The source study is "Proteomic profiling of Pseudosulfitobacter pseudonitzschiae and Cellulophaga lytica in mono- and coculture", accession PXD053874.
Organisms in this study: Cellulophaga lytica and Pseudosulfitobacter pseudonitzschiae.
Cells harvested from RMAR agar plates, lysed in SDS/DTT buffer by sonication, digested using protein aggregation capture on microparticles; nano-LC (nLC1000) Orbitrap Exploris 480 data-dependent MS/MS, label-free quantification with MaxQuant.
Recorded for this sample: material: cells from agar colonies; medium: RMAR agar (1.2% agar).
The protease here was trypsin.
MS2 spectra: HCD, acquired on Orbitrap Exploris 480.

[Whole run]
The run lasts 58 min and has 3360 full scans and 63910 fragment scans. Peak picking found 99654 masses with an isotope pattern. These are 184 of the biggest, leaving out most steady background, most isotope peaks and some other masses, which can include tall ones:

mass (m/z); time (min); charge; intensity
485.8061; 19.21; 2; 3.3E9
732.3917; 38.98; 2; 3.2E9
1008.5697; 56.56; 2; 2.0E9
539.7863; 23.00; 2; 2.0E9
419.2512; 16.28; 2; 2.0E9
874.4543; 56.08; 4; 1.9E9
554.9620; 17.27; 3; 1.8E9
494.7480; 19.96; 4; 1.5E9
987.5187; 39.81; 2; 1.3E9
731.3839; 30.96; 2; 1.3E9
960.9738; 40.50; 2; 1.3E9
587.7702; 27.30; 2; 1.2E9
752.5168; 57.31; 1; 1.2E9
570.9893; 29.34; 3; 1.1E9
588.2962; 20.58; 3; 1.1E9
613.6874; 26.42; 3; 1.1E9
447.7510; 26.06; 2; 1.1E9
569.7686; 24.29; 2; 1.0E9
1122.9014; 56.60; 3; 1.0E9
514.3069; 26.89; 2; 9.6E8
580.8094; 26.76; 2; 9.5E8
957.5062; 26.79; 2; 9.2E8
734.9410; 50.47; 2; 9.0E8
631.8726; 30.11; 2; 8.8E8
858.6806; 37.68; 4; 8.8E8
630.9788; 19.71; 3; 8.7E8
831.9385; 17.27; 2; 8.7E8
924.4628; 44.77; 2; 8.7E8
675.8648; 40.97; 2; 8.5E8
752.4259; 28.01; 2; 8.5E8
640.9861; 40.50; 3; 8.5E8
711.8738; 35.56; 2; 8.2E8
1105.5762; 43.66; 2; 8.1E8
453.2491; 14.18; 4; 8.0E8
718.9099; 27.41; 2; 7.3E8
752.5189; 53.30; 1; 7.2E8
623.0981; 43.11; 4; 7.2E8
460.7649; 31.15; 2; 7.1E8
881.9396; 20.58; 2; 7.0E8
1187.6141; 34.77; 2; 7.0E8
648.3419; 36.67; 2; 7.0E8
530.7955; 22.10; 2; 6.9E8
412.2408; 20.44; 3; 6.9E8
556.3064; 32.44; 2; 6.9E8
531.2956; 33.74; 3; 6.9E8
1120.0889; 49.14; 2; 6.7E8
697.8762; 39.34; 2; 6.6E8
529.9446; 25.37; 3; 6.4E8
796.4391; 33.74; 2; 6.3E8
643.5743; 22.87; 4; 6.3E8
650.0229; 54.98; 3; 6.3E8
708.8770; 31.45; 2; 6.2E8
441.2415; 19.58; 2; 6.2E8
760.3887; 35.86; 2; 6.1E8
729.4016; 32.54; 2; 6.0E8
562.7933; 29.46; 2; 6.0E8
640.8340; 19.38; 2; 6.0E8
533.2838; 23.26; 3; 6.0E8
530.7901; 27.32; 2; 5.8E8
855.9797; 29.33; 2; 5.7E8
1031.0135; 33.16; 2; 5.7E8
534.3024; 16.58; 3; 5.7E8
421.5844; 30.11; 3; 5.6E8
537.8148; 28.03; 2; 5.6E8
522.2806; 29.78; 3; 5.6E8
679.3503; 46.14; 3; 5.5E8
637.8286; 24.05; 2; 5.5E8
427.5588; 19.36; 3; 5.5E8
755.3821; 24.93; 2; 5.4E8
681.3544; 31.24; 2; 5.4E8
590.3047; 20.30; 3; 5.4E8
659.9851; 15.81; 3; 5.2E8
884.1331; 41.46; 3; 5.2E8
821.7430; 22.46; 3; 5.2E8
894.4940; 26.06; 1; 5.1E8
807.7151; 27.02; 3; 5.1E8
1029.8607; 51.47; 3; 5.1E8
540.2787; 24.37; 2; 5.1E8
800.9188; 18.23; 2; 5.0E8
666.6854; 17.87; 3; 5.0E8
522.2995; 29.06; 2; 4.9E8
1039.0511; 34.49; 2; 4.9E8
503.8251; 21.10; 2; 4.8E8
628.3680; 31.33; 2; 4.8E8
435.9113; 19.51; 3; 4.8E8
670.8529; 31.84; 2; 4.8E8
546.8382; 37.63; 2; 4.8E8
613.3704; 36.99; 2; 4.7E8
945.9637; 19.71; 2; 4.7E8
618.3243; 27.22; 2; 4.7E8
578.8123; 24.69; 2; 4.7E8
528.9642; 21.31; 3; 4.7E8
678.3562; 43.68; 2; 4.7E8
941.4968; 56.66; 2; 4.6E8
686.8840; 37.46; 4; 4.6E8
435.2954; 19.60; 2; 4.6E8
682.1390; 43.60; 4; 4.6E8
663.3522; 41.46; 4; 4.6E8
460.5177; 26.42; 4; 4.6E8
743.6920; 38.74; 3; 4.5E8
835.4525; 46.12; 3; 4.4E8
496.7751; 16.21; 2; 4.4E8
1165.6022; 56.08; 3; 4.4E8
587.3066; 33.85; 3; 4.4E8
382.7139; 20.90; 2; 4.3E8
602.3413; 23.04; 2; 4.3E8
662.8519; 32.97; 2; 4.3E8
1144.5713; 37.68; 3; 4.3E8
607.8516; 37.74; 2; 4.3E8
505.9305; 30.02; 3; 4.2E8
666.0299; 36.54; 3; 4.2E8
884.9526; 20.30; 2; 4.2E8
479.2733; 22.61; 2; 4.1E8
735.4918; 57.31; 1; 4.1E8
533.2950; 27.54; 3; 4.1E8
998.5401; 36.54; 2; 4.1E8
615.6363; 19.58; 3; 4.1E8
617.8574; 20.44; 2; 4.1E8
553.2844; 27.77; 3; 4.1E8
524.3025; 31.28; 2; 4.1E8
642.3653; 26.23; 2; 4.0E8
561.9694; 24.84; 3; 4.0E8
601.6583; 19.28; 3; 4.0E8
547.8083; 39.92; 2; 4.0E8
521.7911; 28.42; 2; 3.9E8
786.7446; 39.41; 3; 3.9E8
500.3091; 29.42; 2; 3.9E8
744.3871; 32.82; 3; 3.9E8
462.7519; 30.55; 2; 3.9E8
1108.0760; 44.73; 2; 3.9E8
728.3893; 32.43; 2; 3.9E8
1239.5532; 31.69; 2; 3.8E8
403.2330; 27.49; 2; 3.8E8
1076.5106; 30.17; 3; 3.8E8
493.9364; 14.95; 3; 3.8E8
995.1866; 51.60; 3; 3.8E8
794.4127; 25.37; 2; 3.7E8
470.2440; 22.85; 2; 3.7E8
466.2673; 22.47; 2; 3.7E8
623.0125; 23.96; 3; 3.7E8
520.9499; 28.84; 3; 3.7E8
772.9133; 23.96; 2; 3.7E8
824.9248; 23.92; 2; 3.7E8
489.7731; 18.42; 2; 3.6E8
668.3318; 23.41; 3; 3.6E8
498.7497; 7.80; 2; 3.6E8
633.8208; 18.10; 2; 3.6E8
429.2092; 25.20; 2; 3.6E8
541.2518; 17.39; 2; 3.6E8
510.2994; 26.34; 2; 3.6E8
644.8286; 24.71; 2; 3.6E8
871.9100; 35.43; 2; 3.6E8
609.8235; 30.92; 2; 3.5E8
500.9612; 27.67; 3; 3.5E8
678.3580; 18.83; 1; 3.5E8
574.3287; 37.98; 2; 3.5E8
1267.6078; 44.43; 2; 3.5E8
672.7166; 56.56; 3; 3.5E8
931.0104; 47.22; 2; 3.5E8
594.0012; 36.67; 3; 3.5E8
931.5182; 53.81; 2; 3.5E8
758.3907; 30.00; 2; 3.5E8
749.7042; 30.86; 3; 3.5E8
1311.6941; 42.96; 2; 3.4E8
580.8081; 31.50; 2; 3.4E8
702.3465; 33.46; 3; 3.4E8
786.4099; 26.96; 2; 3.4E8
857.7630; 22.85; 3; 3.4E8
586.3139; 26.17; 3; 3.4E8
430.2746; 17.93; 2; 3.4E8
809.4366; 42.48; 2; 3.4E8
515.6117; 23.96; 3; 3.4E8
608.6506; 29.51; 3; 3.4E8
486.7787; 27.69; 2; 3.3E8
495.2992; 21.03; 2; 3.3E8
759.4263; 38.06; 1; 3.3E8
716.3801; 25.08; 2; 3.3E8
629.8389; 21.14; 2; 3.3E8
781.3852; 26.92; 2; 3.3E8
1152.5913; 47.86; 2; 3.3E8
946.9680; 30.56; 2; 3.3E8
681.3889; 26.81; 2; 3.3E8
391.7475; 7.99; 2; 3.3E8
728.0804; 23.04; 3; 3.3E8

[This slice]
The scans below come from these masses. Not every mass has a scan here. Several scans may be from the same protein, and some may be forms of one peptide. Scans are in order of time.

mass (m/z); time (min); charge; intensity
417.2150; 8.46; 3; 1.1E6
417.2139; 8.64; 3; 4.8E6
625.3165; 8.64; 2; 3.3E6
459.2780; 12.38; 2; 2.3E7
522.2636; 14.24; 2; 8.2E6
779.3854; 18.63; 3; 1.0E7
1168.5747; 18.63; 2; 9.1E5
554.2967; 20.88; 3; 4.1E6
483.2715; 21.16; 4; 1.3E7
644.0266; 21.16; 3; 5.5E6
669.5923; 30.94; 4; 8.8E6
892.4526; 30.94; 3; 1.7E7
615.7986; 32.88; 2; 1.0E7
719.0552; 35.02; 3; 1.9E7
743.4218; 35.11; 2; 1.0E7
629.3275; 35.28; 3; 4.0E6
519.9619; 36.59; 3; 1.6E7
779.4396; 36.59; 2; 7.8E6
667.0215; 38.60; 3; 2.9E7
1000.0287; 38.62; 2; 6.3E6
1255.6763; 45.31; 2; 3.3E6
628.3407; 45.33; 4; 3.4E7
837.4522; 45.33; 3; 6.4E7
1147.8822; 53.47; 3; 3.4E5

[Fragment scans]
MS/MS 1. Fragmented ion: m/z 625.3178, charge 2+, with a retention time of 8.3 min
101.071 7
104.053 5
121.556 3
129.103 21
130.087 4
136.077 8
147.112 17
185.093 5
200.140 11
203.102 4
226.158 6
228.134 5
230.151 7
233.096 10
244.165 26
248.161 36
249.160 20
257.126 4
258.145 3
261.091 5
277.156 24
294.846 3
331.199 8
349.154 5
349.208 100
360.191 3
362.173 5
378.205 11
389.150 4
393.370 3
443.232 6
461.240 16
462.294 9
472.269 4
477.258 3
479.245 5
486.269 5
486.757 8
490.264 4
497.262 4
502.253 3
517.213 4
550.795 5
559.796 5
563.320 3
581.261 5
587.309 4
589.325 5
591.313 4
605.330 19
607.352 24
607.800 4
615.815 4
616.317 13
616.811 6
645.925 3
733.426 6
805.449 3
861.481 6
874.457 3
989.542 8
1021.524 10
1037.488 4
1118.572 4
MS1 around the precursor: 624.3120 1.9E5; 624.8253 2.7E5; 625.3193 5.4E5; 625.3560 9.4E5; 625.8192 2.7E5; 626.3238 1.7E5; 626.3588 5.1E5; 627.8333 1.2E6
Marked peaks:
* 147.112 = y1
* 244.165 = y2
* 605.330 = y5
* 733.426 = y6
* 861.481 = y7
* 989.542 = y8
* 559.796 = y9^2
* 261.091 = b2
* 389.150 = b3
* 517.213 = b4
* 129.103 = y1-H2O
* 130.087 = y1-NH3
* 490.264 = y4-H2O
* 486.269 = y8-H2O^2
* 486.757 = y8-NH3^2
* 550.795 = y9-H2O^2
* 233.096 = a2
* 616.317 = parent-H2O^2
* 362.173 = int(PYT)
* 101.071 = imm(Q)
* 104.053 = imm(M)
* 136.077 = imm(Y)
Best hit: MEQQKPYTPK
P(correct): 99%
From: Fused isobutyryl-CoA mutase (icmF, F0RHS9)

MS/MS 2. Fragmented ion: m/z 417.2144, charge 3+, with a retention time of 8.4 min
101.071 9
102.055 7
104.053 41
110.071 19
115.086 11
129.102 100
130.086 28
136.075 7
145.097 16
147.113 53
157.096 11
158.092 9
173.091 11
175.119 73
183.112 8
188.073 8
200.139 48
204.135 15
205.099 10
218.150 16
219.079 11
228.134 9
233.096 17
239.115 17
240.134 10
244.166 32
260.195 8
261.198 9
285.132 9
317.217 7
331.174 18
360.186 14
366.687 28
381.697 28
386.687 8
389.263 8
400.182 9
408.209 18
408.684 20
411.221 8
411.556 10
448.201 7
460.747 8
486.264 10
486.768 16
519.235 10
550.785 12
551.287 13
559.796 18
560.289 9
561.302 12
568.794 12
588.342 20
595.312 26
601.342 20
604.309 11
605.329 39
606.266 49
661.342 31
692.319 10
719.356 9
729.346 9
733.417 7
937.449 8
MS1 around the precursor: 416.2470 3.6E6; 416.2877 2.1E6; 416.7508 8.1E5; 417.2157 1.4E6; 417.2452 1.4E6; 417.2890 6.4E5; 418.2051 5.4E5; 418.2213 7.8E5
The same neutral mass as scan 1, in a different charge state and at about the same time. The peaks in common include that scan's y1, y2, y5, y6 and y9^2.
Marked peaks:
* 147.113 = y1
* 244.166 = y2
* 605.329 = y5
* 733.417 = y6
* 559.796 = y9^2
* 129.102 = y1-H2O
* 130.086 = y1-NH3
* 486.264 = y8-H2O^2
* 550.785 = y9-H2O^2
* 551.287 = y9-NH3^2
* 233.096 = a2
* 101.071 = imm(Q)
* 102.055 = imm(E)
* 104.053 = imm(M)
* 136.075 = imm(Y)
Best hit: MEQQKPYTPK
P(correct): 99%
From: Fused isobutyryl-CoA mutase (icmF, F0RHS9)

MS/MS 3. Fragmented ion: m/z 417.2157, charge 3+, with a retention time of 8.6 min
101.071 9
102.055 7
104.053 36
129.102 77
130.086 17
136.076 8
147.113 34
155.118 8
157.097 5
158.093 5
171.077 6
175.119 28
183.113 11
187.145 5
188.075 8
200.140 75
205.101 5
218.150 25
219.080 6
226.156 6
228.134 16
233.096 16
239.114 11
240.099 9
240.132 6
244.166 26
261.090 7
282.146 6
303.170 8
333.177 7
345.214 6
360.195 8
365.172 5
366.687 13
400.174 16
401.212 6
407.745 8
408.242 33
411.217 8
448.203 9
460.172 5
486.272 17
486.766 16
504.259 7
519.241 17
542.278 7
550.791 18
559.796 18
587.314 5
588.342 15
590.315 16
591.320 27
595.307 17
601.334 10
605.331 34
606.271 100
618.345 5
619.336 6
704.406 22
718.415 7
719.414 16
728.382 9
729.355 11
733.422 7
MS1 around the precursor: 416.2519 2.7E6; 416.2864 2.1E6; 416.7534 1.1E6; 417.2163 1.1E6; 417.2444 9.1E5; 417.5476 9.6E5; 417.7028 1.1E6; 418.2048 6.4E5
The same precursor as scan 2 and at about the same time. The peaks in common include scan 2's y1, y2, y5, y6 and y9^2.
Marked peaks:
* 147.113 = y1
* 244.166 = y2
* 345.214 = y3
* 605.331 = y5
* 303.170 = y5^2
* 733.422 = y6
* 559.796 = y9^2
* 261.090 = b2
* 129.102 = y1-H2O
* 130.086 = y1-NH3
* 226.156 = y2-H2O
* 587.314 = y5-H2O
* 486.272 = y8-H2O^2
* 486.766 = y8-NH3^2
* 550.791 = y9-H2O^2
* 233.096 = a2
* 101.071 = imm(Q)
* 102.055 = imm(E)
* 104.053 = imm(M)
* 136.076 = imm(Y)
Best hit: MEQQKPYTPK
P(correct): 99%
From: Fused isobutyryl-CoA mutase (icmF, F0RHS9)

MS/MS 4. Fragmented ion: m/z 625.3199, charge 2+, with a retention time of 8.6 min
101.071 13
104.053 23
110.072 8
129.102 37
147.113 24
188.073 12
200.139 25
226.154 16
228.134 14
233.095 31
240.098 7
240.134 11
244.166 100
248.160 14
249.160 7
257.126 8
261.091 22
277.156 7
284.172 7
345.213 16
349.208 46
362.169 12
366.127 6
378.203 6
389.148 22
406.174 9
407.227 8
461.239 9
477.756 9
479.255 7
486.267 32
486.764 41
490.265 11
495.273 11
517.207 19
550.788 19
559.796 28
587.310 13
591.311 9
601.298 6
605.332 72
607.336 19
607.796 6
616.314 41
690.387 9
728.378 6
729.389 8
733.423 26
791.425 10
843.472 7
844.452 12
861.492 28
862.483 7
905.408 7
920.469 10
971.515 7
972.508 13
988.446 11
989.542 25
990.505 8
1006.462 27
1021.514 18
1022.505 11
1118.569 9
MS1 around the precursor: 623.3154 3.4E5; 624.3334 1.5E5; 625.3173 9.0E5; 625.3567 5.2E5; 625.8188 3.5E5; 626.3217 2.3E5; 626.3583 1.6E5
Same neutral mass as scan 3, in a different charge state and at about the same time. Recurring here: that scan's b2, y1, y2, y3, y5, y6 and y9^2.
Marked peaks:
* 147.113 = y1
* 244.166 = y2
* 345.213 = y3
* 605.332 = y5
* 733.423 = y6
* 989.542 = y8
* 495.273 = y8^2
* 559.796 = y9^2
* 261.091 = b2
* 389.148 = b3
* 517.207 = b4
* 1006.462 = b8
* 129.102 = y1-H2O
* 226.154 = y2-H2O
* 490.265 = y4-H2O
* 843.472 = y7-H2O
* 844.452 = y7-NH3
* 972.508 = y8-NH3
* 486.267 = y8-H2O^2
* 486.764 = y8-NH3^2
* 550.788 = y9-H2O^2
* 988.446 = b8-H2O
* 233.095 = a2
* 616.314 = parent-H2O^2
* 257.126 = int(QQ)
* 362.169 = int(PYT)
* 101.071 = imm(Q)
* 104.053 = imm(M)
Best hit: MEQQKPYTPK
P(correct): 99%
From: Fused isobutyryl-CoA mutase (icmF, F0RHS9)
Likely interfering peptide: NLTETVGSDKGK, charge 2, m/z 624.83; its peaks: b2 228.134, y6 591.311, y8 791.425, y9 920.469, y10 1021.514

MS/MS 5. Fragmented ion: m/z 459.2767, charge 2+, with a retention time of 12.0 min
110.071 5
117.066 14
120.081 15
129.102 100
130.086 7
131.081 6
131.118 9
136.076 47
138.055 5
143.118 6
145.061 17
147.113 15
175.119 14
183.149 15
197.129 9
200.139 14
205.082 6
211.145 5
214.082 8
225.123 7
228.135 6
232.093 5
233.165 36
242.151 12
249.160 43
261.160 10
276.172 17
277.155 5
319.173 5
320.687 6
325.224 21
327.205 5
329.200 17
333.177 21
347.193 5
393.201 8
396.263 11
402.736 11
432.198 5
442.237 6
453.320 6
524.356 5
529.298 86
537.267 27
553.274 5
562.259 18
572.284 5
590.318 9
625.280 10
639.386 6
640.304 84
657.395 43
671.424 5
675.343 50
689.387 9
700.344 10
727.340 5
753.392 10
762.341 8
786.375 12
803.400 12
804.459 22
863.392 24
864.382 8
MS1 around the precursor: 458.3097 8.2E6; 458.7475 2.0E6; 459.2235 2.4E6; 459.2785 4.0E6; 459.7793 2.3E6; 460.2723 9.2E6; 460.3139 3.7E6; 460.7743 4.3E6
Marked peaks:
* 205.082 = y2
* 333.177 = y3
* 529.298 = y5
* 657.395 = y6
* 329.200 = y6^2
* 804.459 = y7
* 402.736 = y7^2
* 261.160 = b2
* 639.386 = y6-H2O
* 320.687 = y6-NH3^2
* 233.165 = a2
* 325.224 = int(KPV)
* 396.263 = int(PVKA)
* 453.320 = int(KPVK)
* 120.081 = imm(F)
Best hit: IFKPVKAD
P(correct): 95%
From: Beta-agarase (Celly_0445, F0R9F8)
Likely interfering peptide: SGSAPITHYDAEK, charge 3, m/z 459.22; its peaks: b2 145.061, y1 147.113, b3 232.093, y3 347.193, y5 625.280, y6 762.341, y7 863.392

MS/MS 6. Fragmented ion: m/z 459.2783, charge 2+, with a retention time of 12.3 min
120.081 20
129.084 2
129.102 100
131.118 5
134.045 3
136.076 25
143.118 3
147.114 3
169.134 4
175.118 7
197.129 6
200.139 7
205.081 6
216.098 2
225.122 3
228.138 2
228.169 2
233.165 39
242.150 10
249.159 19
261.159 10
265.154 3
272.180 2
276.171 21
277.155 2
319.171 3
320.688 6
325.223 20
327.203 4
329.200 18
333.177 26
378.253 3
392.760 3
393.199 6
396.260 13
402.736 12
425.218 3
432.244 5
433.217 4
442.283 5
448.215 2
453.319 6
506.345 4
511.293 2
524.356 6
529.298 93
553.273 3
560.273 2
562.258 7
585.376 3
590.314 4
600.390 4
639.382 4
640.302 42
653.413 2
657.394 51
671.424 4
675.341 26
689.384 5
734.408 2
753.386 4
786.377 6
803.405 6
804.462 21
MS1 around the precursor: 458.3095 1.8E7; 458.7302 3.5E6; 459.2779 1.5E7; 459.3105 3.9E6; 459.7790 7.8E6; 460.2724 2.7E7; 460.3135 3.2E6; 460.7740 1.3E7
Same precursor as scan 5 and at about the same time. The peaks in common include scan 5's b2, y2, y3, y5, y6, y6^2, y7 and y7^2.
Marked peaks:
* 134.045 = y1
* 205.081 = y2
* 333.177 = y3
* 432.244 = y4
* 529.298 = y5
* 265.154 = y5^2
* 657.394 = y6
* 329.200 = y6^2
* 804.462 = y7
* 402.736 = y7^2
* 261.159 = b2
* 585.376 = b5
* 392.760 = b7^2
* 511.293 = y5-H2O
* 639.382 = y6-H2O
* 320.688 = y6-NH3^2
* 233.165 = a2
* 169.134 = int(PV-CO)
* 197.129 = int(PV)
* 200.139 = int(KA)
* 228.169 = int(VK)
* 276.171 = int(FK)
* 325.223 = int(KPV)
* 396.260 = int(PVKA)
* 453.319 = int(KPVK)
* 120.081 = imm(F)
Best hit: IFKPVKAD
P(correct): 99%
From: Beta-agarase (Celly_0445, F0R9F8)
Likely interfering peptide: IQLNEGSR, charge 2, m/z 458.75; its peaks: y1 175.118, b2 242.150, y3 319.171, y4 448.215, y5 562.258, y6 675.341, y7 803.405

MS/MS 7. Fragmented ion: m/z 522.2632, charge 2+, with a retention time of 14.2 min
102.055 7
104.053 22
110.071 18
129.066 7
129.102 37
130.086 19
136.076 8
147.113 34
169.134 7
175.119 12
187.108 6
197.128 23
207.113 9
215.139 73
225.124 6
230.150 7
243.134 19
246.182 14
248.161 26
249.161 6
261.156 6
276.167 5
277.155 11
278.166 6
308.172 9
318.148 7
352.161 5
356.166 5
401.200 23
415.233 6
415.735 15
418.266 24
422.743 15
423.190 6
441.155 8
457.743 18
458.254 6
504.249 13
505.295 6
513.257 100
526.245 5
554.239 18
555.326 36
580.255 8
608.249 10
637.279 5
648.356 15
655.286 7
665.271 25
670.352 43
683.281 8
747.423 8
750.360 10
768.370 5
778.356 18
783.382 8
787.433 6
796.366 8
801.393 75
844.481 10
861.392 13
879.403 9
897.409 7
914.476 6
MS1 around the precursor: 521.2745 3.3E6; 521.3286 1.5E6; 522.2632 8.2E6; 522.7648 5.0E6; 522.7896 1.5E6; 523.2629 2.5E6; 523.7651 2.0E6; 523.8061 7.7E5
Marked peaks:
* 147.113 = y1
* 248.161 = y2
* 418.266 = y4
* 555.326 = y5
* 278.166 = y5^2
* 670.352 = y6
* 801.393 = y7
* 401.200 = y7^2
* 914.476 = y8
* 457.743 = y8^2
* 243.134 = b2
* 683.281 = b6
* 796.366 = b7
* 897.409 = b8
* 129.102 = y1-H2O
* 130.086 = y1-NH3
* 230.150 = y2-H2O
* 783.382 = y7-H2O
* 225.124 = b2-H2O
* 356.166 = b3-H2O
* 608.249 = b5-H2O
* 665.271 = b6-H2O
* 778.356 = b7-H2O
* 879.403 = b8-H2O
* 102.055 = a1
* 215.139 = a2
* 655.286 = a6
* 768.370 = a7
* 513.257 = parent-H2O^2
* 308.172 = int(HGI)
* 441.155 = int(MDHG)
* 104.053 = imm(M)
* 110.071 = imm(H)
Best hit: ELMDHGITK
P(correct): 99%
From: Fused isobutyryl-CoA mutase (icmF, F0RHS9)

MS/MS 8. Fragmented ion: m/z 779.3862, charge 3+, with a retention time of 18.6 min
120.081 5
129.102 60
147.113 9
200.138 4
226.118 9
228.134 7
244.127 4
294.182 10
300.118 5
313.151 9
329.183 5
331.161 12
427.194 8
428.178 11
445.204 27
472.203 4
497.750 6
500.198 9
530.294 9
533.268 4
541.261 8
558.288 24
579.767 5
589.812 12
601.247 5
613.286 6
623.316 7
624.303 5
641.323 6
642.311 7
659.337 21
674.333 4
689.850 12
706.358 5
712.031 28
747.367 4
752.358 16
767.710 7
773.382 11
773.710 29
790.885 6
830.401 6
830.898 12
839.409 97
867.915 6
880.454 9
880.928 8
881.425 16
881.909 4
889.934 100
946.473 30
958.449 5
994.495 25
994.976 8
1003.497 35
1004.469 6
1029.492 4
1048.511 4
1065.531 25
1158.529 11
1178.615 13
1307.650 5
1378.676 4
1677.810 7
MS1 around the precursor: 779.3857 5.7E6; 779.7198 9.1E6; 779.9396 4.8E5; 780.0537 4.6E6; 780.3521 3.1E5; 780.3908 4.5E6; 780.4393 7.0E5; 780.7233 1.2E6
Marked peaks:
* 147.113 = y1
* 294.182 = y2
* 623.316 = y5
* 752.358 = y6
* 880.454 = y7
* 994.495 = y8
* 497.750 = y8^2
* 1065.531 = y9
* 533.268 = y9^2
* 1178.615 = y10
* 589.812 = y10^2
* 1307.650 = y11
* 689.850 = y12^2
* 747.367 = y13^2
* 790.885 = y14^2
* 1677.810 = y15
* 839.409 = y15^2
* 889.934 = y16^2
* 946.473 = y17^2
* 1003.497 = y18^2
* 712.031 = y19^3
* 331.161 = b3
* 445.204 = b4
* 558.288 = b5
* 659.337 = b6
* 958.449 = b9
* 1029.492 = b10
* 1158.529 = b11
* 579.767 = b11^2
* 129.102 = y1-H2O
* 1048.511 = y9-NH3
* 830.401 = y15-H2O^2
* 830.898 = y15-NH3^2
* 880.928 = y16-H2O^2
* 881.425 = y16-NH3^2
* 994.976 = y18-NH3^2
* 313.151 = b3-H2O
* 427.194 = b4-H2O
* 428.178 = b4-NH3
* 541.261 = b5-NH3
* 641.323 = b6-H2O
* 642.311 = b6-NH3
* 530.294 = a5
* 773.382 = parent-H2O^3
* 773.710 = parent-NH3^3
* 200.138 = int(NI-CO)
* 228.134 = int(NI)
* 244.127 = int(DK)
* 300.118 = int(PSD)
* 329.183 = int(NIT)
* 500.198 = int(PSDAE)
* 613.286 = int(PSDAEL)
* 120.081 = imm(F)
Best hit: SDKNITPSDAELANKENNTFK
P(correct): 99%
From: Beta-agarase (Celly_0445, F0R9F8)

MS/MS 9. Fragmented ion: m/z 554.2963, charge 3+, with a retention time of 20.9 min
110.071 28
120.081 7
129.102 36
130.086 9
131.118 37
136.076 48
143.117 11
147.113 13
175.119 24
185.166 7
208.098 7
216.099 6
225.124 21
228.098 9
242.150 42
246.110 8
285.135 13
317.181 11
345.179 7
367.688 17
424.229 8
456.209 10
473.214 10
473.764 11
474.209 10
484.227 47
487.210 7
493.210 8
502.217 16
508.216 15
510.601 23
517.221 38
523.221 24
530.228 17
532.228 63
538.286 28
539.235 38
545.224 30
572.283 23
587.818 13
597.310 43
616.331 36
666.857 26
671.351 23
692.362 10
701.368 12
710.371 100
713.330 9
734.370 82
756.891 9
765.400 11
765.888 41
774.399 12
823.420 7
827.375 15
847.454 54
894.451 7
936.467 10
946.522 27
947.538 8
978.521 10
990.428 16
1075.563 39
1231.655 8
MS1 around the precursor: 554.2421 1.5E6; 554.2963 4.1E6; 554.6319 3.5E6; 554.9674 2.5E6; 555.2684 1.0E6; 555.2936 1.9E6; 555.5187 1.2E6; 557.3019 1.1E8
Marked peaks:
* 175.119 = y1
* 484.227 = y4
* 597.310 = y5
* 734.370 = y6
* 367.688 = y6^2
* 847.454 = y7
* 424.229 = y7^2
* 946.522 = y8
* 473.764 = y8^2
* 1075.563 = y9
* 538.286 = y9^2
* 587.818 = y10^2
* 1231.655 = y11
* 616.331 = y11^2
* 666.857 = y12^2
* 710.371 = y13^2
* 774.399 = y14^2
* 242.150 = b2
* 701.368 = y13-H2O^2
* 765.400 = y14-H2O^2
* 765.888 = y14-NH3^2
* 225.124 = b2-NH3
* 216.099 = int(QS)
* 228.098 = int(STG-H2O)
* 246.110 = int(STG)
* 345.179 = int(STGV)
* 110.071 = imm(H)
Best hit: IQSTGVEVIHLGHDR
P(correct): 99%
From: Fused isobutyryl-CoA mutase (icmF, F0RHS9)

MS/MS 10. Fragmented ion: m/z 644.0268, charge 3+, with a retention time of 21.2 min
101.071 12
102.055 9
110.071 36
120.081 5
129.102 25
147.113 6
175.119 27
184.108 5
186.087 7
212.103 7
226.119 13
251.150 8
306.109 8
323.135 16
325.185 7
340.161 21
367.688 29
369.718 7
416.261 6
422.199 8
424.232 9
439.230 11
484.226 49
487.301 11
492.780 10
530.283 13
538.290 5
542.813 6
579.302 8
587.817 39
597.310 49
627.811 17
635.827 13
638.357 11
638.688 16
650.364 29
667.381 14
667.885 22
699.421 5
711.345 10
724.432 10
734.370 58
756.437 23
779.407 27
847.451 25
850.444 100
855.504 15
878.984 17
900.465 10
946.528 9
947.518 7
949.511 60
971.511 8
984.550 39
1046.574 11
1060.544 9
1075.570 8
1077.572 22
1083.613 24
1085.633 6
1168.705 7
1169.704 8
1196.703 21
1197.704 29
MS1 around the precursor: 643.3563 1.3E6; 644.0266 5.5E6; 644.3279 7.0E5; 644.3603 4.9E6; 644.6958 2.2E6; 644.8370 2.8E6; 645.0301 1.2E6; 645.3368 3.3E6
Against scan 9, the neutral mass is about 269.19 Da heavier. The peaks in common include that scan's y6, y6^2, y7, y7^2, y8, y9, y9^2 and y10^2.
Marked peaks:
* 175.119 = y1
* 484.226 = y4
* 597.310 = y5
* 734.370 = y6
* 367.688 = y6^2
* 847.451 = y7
* 424.232 = y7^2
* 946.528 = y8
* 1075.570 = y9
* 538.290 = y9^2
* 587.817 = y10^2
* 699.421 = b6
* 756.437 = b7
* 855.504 = b8
* 984.550 = b9
* 492.780 = b9^2
* 1083.613 = b10
* 1196.703 = b11
* 667.381 = b12^2
* 579.302 = y5-H2O
* 878.984 = y16-NH3^2
* 369.718 = b7-H2O^2
* 1168.705 = a11
* 638.357 = parent-NH3^3
* 251.150 = int(IH)
* 101.071 = imm(Q)
* 102.055 = imm(E)
* 110.071 = imm(H)
* 638.688 = parent-NH3^3 13C
* 667.885 = b12^2 13C
* 1169.704 = a11 13C
* 1197.704 = b11 13C
Best hit: RIIQSTGVEVIHLGHDR
P(correct): 99%
From: Fused isobutyryl-CoA mutase (icmF, F0RHS9)

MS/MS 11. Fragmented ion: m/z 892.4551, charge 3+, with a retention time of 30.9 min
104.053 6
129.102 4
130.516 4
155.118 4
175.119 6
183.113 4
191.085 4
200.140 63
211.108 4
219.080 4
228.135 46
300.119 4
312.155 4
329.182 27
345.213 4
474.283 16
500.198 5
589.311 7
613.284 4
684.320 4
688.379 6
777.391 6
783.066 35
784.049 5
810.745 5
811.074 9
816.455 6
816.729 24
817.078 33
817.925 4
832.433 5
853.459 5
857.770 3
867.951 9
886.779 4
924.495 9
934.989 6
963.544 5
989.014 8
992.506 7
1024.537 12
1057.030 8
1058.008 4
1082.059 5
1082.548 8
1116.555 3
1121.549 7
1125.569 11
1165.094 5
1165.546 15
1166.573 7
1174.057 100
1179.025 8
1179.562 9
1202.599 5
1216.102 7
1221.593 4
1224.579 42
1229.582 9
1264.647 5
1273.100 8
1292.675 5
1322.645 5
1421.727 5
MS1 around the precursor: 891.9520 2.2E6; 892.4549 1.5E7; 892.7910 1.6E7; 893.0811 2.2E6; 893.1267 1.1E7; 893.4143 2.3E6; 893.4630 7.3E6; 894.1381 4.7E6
Marked peaks:
* 175.119 = y1
* 474.283 = y3
* 589.311 = y4
* 688.379 = y5
* 963.544 = y7
* 1292.675 = y10
* 1421.727 = y11
* 832.433 = y13^2
* 867.951 = y14^2
* 924.495 = y15^2
* 989.014 = y16^2
* 1024.537 = y17^2
* 1125.569 = y19^2
* 783.066 = y20^3
* 228.135 = b2
* 329.182 = b3
* 1116.555 = y19-H2O^2
* 1165.094 = y20-H2O^2
* 1216.102 = y21-NH3^2
* 211.108 = b2-NH3
* 312.155 = b3-NH3
* 200.140 = a2
* 886.779 = parent-NH3^3
* 300.119 = int(PSD)
* 500.198 = int(PSDAE)
* 613.284 = int(PSDAEL)
Best hit: NITPSDAELANKENNTFKVDWIR
P(correct): 99%
From: Beta-agarase (Celly_0445, F0R9F8)

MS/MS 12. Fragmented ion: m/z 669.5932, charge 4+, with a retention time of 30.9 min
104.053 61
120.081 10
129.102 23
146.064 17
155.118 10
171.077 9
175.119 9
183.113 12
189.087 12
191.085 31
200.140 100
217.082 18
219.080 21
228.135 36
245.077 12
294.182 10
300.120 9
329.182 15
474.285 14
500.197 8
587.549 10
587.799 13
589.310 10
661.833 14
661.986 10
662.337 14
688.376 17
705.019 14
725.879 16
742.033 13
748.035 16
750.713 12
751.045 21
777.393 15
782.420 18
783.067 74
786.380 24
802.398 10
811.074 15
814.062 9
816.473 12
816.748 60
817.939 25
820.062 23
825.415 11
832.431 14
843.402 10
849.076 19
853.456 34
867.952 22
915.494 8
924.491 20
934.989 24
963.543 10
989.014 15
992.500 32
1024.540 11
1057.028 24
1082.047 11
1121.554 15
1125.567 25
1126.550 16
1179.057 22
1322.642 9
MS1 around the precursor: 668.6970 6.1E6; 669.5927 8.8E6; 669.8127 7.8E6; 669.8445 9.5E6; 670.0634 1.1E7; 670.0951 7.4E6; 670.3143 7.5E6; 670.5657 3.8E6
The same neutral mass as scan 11, in a different charge state and at about the same time. The peaks in common include that scan's y7, y13^2, y14^2, y15^2, y16^2, y17^2, y19^2 and y20^3.
Marked peaks:
* 175.119 = y1
* 474.285 = y3
* 589.310 = y4
* 688.376 = y5
* 816.473 = y6
* 963.543 = y7
* 832.431 = y13^2
* 867.952 = y14^2
* 924.491 = y15^2
* 989.014 = y16^2
* 1024.540 = y17^2
* 1082.047 = y18^2
* 1125.567 = y19^2
* 750.713 = y19^3
* 783.067 = y20^3
* 587.549 = y20^4
* 816.748 = y21^3
* 228.135 = b2
* 329.182 = b3
* 1126.550 = b11
* 915.494 = y15-H2O^2
* 200.140 = a2
* 300.120 = int(PSD)
* 500.197 = int(PSDAE)
* 120.081 = imm(F)
* 587.799 = y20^4 13C
* 751.045 = y19^3 13C
Best hit: NITPSDAELANKENNTFKVDWIR
P(correct): 99%
From: Beta-agarase (Celly_0445, F0R9F8)

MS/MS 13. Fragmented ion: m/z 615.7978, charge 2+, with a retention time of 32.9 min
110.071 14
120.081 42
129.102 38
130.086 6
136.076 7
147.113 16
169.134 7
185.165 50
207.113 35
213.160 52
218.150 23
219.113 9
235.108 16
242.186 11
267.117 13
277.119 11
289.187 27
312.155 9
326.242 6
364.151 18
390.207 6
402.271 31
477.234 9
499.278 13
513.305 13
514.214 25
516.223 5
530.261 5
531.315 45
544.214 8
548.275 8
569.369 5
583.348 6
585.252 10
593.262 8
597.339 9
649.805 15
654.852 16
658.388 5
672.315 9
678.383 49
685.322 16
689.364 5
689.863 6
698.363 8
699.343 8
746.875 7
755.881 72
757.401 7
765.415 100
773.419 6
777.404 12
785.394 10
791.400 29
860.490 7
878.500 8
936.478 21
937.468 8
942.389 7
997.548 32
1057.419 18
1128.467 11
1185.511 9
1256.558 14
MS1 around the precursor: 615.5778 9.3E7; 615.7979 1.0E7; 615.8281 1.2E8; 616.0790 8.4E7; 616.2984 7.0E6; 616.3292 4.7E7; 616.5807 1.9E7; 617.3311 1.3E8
Marked peaks:
* 658.388 = y5
* 773.419 = y6
* 936.478 = y7
* 267.117 = a2
* 136.076 = imm(Y)
Best hit: YMYDLLQER
P(correct): 90%
From: Fused isobutyryl-CoA mutase (icmF, F0RHS9)
Likely interfering peptide: IVLKDGSFHPVDSDALSFELAAK, charge 4, m/z 615.58; its peaks: y1 147.113, b2 213.160, y2 218.150, y3 289.187, b3 326.242, y4 402.271, y5 531.315, b5 569.369, y6 678.383, y7 765.415, b8 860.490, y8 878.500, b9 997.548

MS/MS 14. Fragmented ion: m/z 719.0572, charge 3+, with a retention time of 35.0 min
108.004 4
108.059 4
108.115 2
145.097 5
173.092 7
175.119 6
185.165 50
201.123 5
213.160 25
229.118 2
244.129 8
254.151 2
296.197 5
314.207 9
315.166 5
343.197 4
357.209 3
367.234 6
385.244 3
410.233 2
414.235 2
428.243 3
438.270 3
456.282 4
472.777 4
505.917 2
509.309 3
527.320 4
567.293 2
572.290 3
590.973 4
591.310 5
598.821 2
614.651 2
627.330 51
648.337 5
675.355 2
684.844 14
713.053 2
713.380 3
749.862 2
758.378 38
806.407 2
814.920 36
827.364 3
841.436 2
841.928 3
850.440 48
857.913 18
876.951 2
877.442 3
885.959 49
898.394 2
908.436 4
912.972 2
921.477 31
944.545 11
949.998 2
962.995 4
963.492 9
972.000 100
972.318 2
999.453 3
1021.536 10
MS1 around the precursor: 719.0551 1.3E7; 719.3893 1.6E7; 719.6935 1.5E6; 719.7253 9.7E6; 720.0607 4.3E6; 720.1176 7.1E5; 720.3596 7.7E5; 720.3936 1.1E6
Marked peaks:
* 175.119 = y1
* 944.545 = y8
* 472.777 = y8^2
* 598.821 = y10^2
* 627.330 = y11^2
* 684.844 = y12^2
* 758.378 = y13^2
* 814.920 = y14^2
* 850.440 = y15^2
* 885.959 = y16^2
* 921.477 = y17^2
* 614.651 = y17^3
* 972.000 = y18^2
* 648.337 = y18^3
* 1021.536 = y19^2
* 213.160 = b2
* 314.207 = b3
* 385.244 = b4
* 456.282 = b5
* 527.320 = b6
* 912.972 = b18^2
* 749.862 = y13-NH3^2
* 806.407 = y14-NH3^2
* 841.436 = y15-H2O^2
* 841.928 = y15-NH3^2
* 876.951 = y16-H2O^2
* 877.442 = y16-NH3^2
* 962.995 = y18-H2O^2
* 963.492 = y18-NH3^2
* 296.197 = b3-H2O
* 367.234 = b4-H2O
* 438.270 = b5-H2O
* 509.309 = b6-H2O
* 185.165 = a2
* 713.053 = parent-H2O^3
* 713.380 = parent-NH3^3
* 145.097 = int(TA-CO)
* 173.092 = int(TA)
* 201.123 = int(VT)
* 244.129 = int(TAA)
* 315.166 = int(TAAA)
* 343.197 = int(VTAA)
Best hit: IVTAAALFDGHDAAINIMRR
P(correct): 99%
From: Fused isobutyryl-CoA mutase (icmF, F0RHS9)

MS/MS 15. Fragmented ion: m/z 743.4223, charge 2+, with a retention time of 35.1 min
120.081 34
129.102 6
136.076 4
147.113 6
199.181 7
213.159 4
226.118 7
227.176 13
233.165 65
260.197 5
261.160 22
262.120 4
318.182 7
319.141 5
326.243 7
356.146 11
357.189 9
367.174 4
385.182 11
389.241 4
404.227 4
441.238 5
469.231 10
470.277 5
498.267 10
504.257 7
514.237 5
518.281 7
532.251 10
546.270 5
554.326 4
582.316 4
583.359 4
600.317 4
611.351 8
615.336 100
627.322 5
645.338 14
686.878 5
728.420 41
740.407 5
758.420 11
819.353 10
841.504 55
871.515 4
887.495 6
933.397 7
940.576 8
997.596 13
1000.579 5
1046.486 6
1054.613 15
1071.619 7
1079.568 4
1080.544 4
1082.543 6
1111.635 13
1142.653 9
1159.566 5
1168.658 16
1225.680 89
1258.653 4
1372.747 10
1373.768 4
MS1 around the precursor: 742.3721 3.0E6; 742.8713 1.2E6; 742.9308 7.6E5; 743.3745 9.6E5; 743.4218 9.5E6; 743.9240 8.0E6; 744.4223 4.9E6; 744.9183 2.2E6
Marked peaks:
* 147.113 = y1
* 260.197 = y2
* 389.241 = y3
* 518.281 = y4
* 615.336 = y5
* 728.420 = y6
* 841.504 = y7
* 940.576 = y8
* 997.596 = y9
* 1054.613 = y10
* 1111.635 = y11
* 1168.658 = y12
* 1225.680 = y13
* 1372.747 = y14
* 686.878 = y14^2
* 261.160 = b2
* 318.182 = b3
* 546.270 = b7
* 645.338 = b8
* 758.420 = b9
* 871.515 = b10
* 129.102 = y1-H2O
* 357.189 = b4-H2O
* 627.322 = b8-H2O
* 740.407 = b9-H2O
* 233.165 = a2
* 199.181 = int(IL-CO)
* 213.159 = int(VI)
* 227.176 = int(IL)
* 262.120 = int(FGG)
* 319.141 = int(FGGG)
* 326.243 = int(VIL)
* 356.146 = int(PEE)
* 469.231 = int(LPEE)
* 120.081 = imm(F)
Best hit: IFGGGGGVILPEEIK
P(correct): 99%
From: Fused isobutyryl-CoA mutase (icmF, F0RHS9)

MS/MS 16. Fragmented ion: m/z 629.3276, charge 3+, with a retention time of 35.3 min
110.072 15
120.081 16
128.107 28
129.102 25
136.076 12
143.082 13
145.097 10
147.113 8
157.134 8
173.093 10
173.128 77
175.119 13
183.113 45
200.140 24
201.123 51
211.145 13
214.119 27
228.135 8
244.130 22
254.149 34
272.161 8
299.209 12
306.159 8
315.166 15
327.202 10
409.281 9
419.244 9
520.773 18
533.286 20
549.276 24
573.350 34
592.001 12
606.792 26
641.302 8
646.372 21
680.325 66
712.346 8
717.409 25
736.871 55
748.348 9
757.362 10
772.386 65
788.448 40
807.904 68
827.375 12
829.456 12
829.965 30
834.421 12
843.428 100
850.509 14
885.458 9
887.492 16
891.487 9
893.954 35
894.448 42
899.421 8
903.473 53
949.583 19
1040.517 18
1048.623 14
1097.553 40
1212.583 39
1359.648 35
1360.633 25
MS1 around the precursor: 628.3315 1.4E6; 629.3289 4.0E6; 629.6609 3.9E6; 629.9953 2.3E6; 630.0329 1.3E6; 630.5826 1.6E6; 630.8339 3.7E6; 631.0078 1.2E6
Marked peaks:
* 175.119 = y1
* 306.159 = y2
* 419.244 = y3
* 533.286 = y4
* 646.372 = y5
* 717.409 = y6
* 788.448 = y7
* 903.473 = y8
* 1040.517 = y9
* 520.773 = y9^2
* 1097.553 = y10
* 549.276 = y10^2
* 1212.583 = y11
* 606.792 = y11^2
* 1359.648 = y12
* 680.325 = y12^2
* 736.871 = y13^2
* 772.386 = y14^2
* 807.904 = y15^2
* 843.428 = y16^2
* 893.954 = y17^2
* 201.123 = b2
* 272.161 = b3
* 885.458 = y8-H2O
* 834.421 = y16-H2O^2
* 183.113 = b2-H2O
* 254.149 = b3-H2O
* 173.128 = a2
* 143.082 = int(AA)
* 145.097 = int(TA-CO)
* 173.093 = int(TA)
* 200.140 = int(IN-CO)
* 214.119 = int(AAA)
* 228.135 = int(IN)
* 244.130 = int(TAA)
* 315.166 = int(TAAA)
* 327.202 = int(AAAL)
* 110.072 = imm(H)
* 120.081 = imm(F)
* 894.448 = y17^2 13C
Best hit: VTAAALFDGHDAAINIMR
P(correct): 99%
From: Fused isobutyryl-CoA mutase (icmF, F0RHS9)

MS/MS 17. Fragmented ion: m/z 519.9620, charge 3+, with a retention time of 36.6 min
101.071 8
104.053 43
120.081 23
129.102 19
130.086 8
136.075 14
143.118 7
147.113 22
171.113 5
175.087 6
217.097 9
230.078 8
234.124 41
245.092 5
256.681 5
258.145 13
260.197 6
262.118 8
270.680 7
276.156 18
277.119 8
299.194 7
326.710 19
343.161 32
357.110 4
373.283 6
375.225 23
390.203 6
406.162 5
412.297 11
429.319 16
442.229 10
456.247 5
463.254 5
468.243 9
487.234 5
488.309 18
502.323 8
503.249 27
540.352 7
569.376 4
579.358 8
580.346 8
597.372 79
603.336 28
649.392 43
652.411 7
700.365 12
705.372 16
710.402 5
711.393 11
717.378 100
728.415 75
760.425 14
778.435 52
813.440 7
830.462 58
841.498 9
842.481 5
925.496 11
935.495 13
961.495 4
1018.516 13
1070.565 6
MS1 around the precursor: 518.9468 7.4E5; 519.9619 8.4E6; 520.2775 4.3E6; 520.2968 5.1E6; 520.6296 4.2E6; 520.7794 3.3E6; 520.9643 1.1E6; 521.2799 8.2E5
Marked peaks:
* 147.113 = y1
* 276.156 = y2
* 375.225 = y3
* 488.309 = y4
* 603.336 = y5
* 717.378 = y6
* 830.462 = y7
* 961.495 = y8
* 1018.516 = y9
* 412.297 = b4
* 540.352 = b5
* 270.680 = b5^2
* 597.372 = b6
* 299.194 = b6^2
* 728.415 = b7
* 841.498 = b8
* 1070.565 = b10
* 129.102 = y1-H2O
* 130.086 = y1-NH3
* 258.145 = y2-H2O
* 813.440 = y7-NH3
* 579.358 = b6-H2O
* 580.346 = b6-NH3
* 710.402 = b7-H2O
* 711.393 = b7-NH3
* 569.376 = a6
* 143.118 = int(LG-CO)
* 171.113 = int(LG)
* 230.078 = int(ND)
* 343.161 = int(IND)
* 442.229 = int(NDLV)
* 456.247 = int(INDL)
* 101.071 = imm(Q)
* 104.053 = imm(M)
Best hit: KLGLQGMINDLVEK
P(correct): 99%
From: Fused isobutyryl-CoA mutase (icmF, F0RHS9)
Likely interfering peptide: NFEFELIK, charge 2, m/z 520.28; its peaks: y2 260.197, b2 262.118, y3 373.283, y4 502.323, y5 649.392, y6 778.435

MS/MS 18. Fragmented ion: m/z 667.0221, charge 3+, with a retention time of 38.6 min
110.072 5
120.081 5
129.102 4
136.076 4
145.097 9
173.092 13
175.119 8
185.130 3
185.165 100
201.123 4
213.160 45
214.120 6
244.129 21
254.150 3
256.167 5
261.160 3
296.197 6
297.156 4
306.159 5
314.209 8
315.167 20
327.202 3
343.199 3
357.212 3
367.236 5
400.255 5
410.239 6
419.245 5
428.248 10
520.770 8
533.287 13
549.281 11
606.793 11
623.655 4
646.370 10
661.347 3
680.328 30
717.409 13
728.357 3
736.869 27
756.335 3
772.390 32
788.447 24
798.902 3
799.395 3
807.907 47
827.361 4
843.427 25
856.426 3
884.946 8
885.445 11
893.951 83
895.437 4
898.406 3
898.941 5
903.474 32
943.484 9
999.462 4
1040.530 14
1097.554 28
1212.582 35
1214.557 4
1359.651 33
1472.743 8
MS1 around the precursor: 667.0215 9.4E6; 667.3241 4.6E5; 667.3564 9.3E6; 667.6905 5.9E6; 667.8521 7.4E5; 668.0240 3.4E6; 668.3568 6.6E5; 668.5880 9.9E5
Against scan 16, this peptide measures about 113.08 Da heavier. The peaks in common include that scan's y11^2, y12, y12^2, y13^2, y14^2, y15^2, y16^2 and y17^2. Shifted by that mass: scan 16's b2 to 314.209 (b3 here).
Marked peaks:
* 175.119 = y1
* 306.159 = y2
* 419.245 = y3
* 533.287 = y4
* 646.370 = y5
* 717.409 = y6
* 788.447 = y7
* 903.474 = y8
* 1040.530 = y9
* 520.770 = y9^2
* 1097.554 = y10
* 549.281 = y10^2
* 1212.582 = y11
* 606.793 = y11^2
* 1359.651 = y12
* 680.328 = y12^2
* 1472.743 = y13
* 736.869 = y13^2
* 772.390 = y14^2
* 807.907 = y15^2
* 843.427 = y16^2
* 893.951 = y17^2
* 943.484 = y18^2
* 213.160 = b2
* 314.209 = b3
* 728.357 = y13-NH3^2
* 798.902 = y15-H2O^2
* 799.395 = y15-NH3^2
* 884.946 = y17-H2O^2
* 296.197 = b3-H2O
* 367.236 = b4-H2O
* 185.165 = a2
* 661.347 = parent-NH3^3
* 145.097 = int(TA-CO)
* 173.092 = int(TA)
* 185.130 = int(AL)
* 201.123 = int(VT)
* 214.120 = int(AAA)
* 244.129 = int(TAA)
* 256.167 = int(AAL)
* 261.160 = int(LF)
* 315.167 = int(TAAA)
* 327.202 = int(AAAL)
* 343.199 = int(VTAA)
* 110.072 = imm(H)
* 120.081 = imm(F)
* 885.445 = y17-H2O^2 13C
Best hit: IVTAAALFDGHDAAINIMR
P(correct): 99%
From: Fused isobutyryl-CoA mutase (icmF, F0RHS9)

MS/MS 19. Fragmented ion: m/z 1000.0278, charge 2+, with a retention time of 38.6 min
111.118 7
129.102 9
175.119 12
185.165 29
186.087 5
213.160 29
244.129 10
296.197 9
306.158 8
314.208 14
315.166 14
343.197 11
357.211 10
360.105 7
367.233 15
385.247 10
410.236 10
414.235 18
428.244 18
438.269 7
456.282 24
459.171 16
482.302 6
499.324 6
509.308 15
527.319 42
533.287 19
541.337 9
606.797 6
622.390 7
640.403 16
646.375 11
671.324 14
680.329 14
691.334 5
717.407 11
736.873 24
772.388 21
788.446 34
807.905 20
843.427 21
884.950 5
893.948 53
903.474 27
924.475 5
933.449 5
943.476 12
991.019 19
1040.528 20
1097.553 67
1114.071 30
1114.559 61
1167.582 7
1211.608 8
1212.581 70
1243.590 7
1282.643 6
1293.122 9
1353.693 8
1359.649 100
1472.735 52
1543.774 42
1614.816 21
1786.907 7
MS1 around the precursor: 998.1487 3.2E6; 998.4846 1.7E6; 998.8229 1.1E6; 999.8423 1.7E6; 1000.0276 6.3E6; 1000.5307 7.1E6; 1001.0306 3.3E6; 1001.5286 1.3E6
Same neutral mass as scan 18, at another charge and at about the same time. The peaks in common include that scan's y12^2, y13, y13^2, y14^2, y15^2, y16^2, y17^2 and y18^2.
Marked peaks:
* 175.119 = y1
* 306.158 = y2
* 533.287 = y4
* 646.375 = y5
* 717.407 = y6
* 788.446 = y7
* 903.474 = y8
* 1040.528 = y9
* 1097.553 = y10
* 1212.581 = y11
* 606.797 = y11^2
* 1359.649 = y12
* 680.329 = y12^2
* 1472.735 = y13
* 736.873 = y13^2
* 1543.774 = y14
* 772.388 = y14^2
* 1614.816 = y15
* 807.905 = y15^2
* 843.427 = y16^2
* 1786.907 = y17
* 893.948 = y17^2
* 943.476 = y18^2
* 213.160 = b2
* 314.208 = b3
* 385.247 = b4
* 456.282 = b5
* 527.319 = b6
* 640.403 = b7
* 1211.608 = b12
* 1282.643 = b13
* 1353.693 = b14
* 671.324 = y12-H2O^2
* 884.950 = y17-H2O^2
* 296.197 = b3-H2O
* 367.233 = b4-H2O
* 438.269 = b5-H2O
* 509.308 = b6-H2O
* 622.390 = b7-H2O
* 185.165 = a2
* 499.324 = a6
* 991.019 = parent-H2O^2
* 244.129 = int(TAA)
* 315.166 = int(TAAA)
* 343.197 = int(VTAA)
Best hit: IVTAAALFDGHDAAINIMR
P(correct): 99%
From: Fused isobutyryl-CoA mutase (icmF, F0RHS9)

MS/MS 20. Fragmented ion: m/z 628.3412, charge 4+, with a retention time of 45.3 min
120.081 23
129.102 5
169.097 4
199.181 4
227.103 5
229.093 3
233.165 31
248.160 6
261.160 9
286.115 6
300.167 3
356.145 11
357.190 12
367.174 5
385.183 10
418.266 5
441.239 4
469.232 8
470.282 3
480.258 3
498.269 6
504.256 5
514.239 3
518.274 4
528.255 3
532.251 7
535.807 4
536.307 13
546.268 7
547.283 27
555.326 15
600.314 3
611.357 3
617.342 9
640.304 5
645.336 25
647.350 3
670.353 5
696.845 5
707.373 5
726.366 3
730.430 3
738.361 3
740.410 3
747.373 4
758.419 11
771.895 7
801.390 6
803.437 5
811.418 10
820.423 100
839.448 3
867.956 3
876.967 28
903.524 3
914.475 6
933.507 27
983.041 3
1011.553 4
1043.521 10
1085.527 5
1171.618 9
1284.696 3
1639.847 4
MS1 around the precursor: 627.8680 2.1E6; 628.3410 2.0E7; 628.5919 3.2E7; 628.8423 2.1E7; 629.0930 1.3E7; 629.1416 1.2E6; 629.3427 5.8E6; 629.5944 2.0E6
Against scan 15, the neutral mass is about 1024.51 Da heavier. The peaks in common include scan 15's b2, b7, b8 and b9. Shifted by that mass: that scan's y1 to 1171.618 (y10 here), y2 to 1284.696 (y11 here), y5 to 1639.847 (y14 here).
Marked peaks:
* 248.160 = y2
* 418.266 = y4
* 555.326 = y5
* 670.353 = y6
* 801.390 = y7
* 914.475 = y8
* 1043.521 = y9
* 1171.618 = y10
* 1284.696 = y11
* 707.373 = y12^2
* 771.895 = y13^2
* 1639.847 = y14
* 820.423 = y14^2
* 547.283 = y14^3
* 876.967 = y15^2
* 933.507 = y16^2
* 983.041 = y17^2
* 1011.553 = y18^2
* 261.160 = b2
* 546.268 = b7
* 645.336 = b8
* 758.419 = b9
* 129.102 = y1-H2O
* 811.418 = y14-H2O^2
* 867.956 = y15-H2O^2
* 357.190 = b4-H2O
* 528.255 = b7-H2O
* 740.410 = b9-H2O
* 233.165 = a2
* 518.274 = a7
* 617.342 = a8
* 730.430 = a9
* 227.103 = int(PE)
* 229.093 = int(GGGG)
* 356.145 = int(PEE)
* 469.232 = int(LPEE)
* 726.366 = int(PEEIKE)
* 120.081 = imm(F)
Best hit: IFGGGGGVILPEEIKELMDHGITK
P(correct): 99%
From: Fused isobutyryl-CoA mutase (icmF, F0RHS9)

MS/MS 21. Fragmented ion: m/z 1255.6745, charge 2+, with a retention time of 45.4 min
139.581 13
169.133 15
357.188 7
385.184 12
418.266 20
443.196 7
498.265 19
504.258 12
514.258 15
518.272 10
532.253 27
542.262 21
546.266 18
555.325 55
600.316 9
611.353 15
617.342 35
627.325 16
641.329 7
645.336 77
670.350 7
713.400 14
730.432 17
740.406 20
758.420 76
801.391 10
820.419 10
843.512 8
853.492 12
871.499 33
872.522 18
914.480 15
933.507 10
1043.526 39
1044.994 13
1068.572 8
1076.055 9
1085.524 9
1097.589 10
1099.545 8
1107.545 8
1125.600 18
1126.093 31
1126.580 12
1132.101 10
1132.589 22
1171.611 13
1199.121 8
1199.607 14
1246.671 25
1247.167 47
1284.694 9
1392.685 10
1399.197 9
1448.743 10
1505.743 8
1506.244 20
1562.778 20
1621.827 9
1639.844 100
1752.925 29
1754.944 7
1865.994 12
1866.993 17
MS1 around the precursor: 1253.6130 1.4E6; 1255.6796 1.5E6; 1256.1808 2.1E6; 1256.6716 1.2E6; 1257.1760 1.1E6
The same neutral mass as scan 20, at another charge and at about the same time. The peaks in common include that scan's y7, y8, y9, y10, y11, y14, y14^2 and y16^2.
Marked peaks:
* 418.266 = y4
* 555.325 = y5
* 670.350 = y6
* 801.391 = y7
* 914.480 = y8
* 1043.526 = y9
* 1171.611 = y10
* 1284.694 = y11
* 1639.844 = y14
* 820.419 = y14^2
* 1752.925 = y15
* 1865.994 = y16
* 933.507 = y16^2
* 1068.572 = y20^2
* 1125.600 = y22^2
* 1199.121 = y23^2
* 546.266 = b7
* 645.336 = b8
* 758.420 = b9
* 871.499 = b10
* 1097.589 = b12
* 1132.101 = b22^2
* 1621.827 = y14-H2O
* 357.188 = b4-H2O
* 627.325 = b8-H2O
* 740.406 = b9-H2O
* 853.492 = b10-H2O
* 518.272 = a7
* 617.342 = a8
* 843.512 = a10
* 1246.671 = parent-H2O^2
* 1247.167 = parent-NH3^2
* 1126.093 = y22^2 13C
* 1866.993 = y16 13C
Best hit: IFGGGGGVILPEEIKELMDHGITK
P(correct): 99%
From: Fused isobutyryl-CoA mutase (icmF, F0RHS9)

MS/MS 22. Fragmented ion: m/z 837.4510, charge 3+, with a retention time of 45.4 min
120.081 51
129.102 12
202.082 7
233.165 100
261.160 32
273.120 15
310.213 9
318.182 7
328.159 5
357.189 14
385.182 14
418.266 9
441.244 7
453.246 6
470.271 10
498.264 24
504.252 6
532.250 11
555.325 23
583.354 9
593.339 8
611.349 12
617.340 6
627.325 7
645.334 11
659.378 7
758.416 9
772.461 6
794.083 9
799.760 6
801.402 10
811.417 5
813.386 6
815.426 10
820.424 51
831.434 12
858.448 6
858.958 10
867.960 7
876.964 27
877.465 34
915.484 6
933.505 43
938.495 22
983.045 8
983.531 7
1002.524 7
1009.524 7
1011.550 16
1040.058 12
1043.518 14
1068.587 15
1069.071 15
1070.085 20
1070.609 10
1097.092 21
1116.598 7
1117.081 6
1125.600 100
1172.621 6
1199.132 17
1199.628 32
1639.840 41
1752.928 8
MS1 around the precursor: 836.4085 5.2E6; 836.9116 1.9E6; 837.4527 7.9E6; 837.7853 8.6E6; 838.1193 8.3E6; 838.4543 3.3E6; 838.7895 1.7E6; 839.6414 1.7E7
Same neutral mass as scan 21, in a different charge state and at about the same time. The peaks in common include scan 21's y9, y14, y14^2, y15, y16^2, y20^2, y22^2 and y23^2.
Marked peaks:
* 418.266 = y4
* 555.325 = y5
* 801.402 = y7
* 1043.518 = y9
* 1639.840 = y14
* 820.424 = y14^2
* 1752.928 = y15
* 876.964 = y15^2
* 933.505 = y16^2
* 983.045 = y17^2
* 1011.550 = y18^2
* 1040.058 = y19^2
* 1068.587 = y20^2
* 1097.092 = y21^2
* 1125.600 = y22^2
* 1199.132 = y23^2
* 799.760 = y23^3
* 261.160 = b2
* 318.182 = b3
* 645.334 = b8
* 758.416 = b9
* 129.102 = y1-H2O
* 811.417 = y14-H2O^2
* 867.960 = y15-H2O^2
* 1116.598 = y22-H2O^2
* 1117.081 = y22-NH3^2
* 357.189 = b4-H2O
* 627.325 = b8-H2O
* 233.165 = a2
* 617.340 = a8
* 831.434 = parent-H2O^3
* 120.081 = imm(F)
* 877.465 = y15^2 13C
* 1199.628 = y23^2 13C
Best hit: IFGGGGGVILPEEIKELMDHGITK
P(correct): 99%
From: Fused isobutyryl-CoA mutase (icmF, F0RHS9)

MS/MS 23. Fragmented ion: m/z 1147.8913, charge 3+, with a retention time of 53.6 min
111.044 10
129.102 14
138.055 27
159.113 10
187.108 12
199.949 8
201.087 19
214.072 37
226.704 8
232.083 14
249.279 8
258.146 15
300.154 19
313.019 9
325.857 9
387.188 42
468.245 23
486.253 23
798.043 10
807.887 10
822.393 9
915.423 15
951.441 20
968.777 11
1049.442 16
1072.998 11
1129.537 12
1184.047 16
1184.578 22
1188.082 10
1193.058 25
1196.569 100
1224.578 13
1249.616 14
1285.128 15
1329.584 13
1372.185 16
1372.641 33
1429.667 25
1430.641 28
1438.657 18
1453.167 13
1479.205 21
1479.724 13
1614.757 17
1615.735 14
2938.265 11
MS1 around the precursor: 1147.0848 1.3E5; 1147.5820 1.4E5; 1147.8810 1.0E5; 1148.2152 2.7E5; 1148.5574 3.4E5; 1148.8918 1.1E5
Marked peaks:
* 951.441 = y8
* 1329.584 = y11
* 1614.757 = y14
* 807.887 = y14^2
* 187.108 = b2
* 258.146 = b3
* 387.188 = b4
* 486.253 = b5
* 1430.641 = b13
* 129.102 = y1-H2O
* 1184.047 = y21-NH3^2
* 468.245 = b5-H2O
* 159.113 = a2
* 300.154 = int(VAE)
Best hit: SVAEVVDC[+71.0371]AIQEDVNAIAITSYQGGHNEYFK
P(correct): 90%
From: Fused isobutyryl-CoA mutase (icmF, F0RHS9)

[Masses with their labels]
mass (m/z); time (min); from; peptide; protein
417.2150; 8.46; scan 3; MEQQKPYTPK; icmF
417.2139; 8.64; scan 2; MEQQKPYTPK; icmF
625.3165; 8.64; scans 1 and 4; MEQQKPYTPK; icmF
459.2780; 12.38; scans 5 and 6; IFKPVKAD; Beta-agarase (F0R9F8)
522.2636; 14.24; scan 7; ELMDHGITK; icmF
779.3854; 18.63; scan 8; SDKNITPSDAELANKENNTFK; Beta-agarase (F0R9F8)
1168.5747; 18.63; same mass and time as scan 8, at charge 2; SDKNITPSDAELANKENNTFK; Beta-agarase (F0R9F8)
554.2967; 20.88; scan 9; IQSTGVEVIHLGHDR; icmF
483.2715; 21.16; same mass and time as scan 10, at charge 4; RIIQSTGVEVIHLGHDR; icmF
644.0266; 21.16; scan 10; RIIQSTGVEVIHLGHDR; icmF
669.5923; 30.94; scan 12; NITPSDAELANKENNTFKVDWIR; Beta-agarase (F0R9F8)
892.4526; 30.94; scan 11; NITPSDAELANKENNTFKVDWIR; Beta-agarase (F0R9F8)
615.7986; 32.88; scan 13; YMYDLLQER; icmF
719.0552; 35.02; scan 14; IVTAAALFDGHDAAINIMRR; icmF
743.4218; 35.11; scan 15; IFGGGGGVILPEEIK; icmF
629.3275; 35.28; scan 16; VTAAALFDGHDAAINIMR; icmF
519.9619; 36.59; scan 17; KLGLQGMINDLVEK; icmF
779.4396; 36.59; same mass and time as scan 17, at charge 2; KLGLQGMINDLVEK; icmF
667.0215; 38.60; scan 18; IVTAAALFDGHDAAINIMR; icmF
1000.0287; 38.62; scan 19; IVTAAALFDGHDAAINIMR; icmF
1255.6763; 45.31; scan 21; IFGGGGGVILPEEIKELMDHGITK; icmF
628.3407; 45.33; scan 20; IFGGGGGVILPEEIKELMDHGITK; icmF
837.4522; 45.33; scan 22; IFGGGGGVILPEEIKELMDHGITK; icmF
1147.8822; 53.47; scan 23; SVAEVVDC[+71.0371]AIQEDVNAIAITSYQGGHNEYFK; icmF

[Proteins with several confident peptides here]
- Scans 1, 2, 3, 4, 7, 9, 10, 13, 14, 15, 16, 17, 18, 19, 20, 21, 22 and 23: 12 peptides of Fused isobutyryl-CoA mutase (icmF, F0RHS9). These scans cover residues 1-10, 15-90, 97-120 and 129-142 of its 1149 residues.
- Scans 5, 6, 8, 11 and 12: 3 peptides of Beta-agarase (Celly_0445, F0R9F8). These scans cover residues 296-329 of its 329 residues.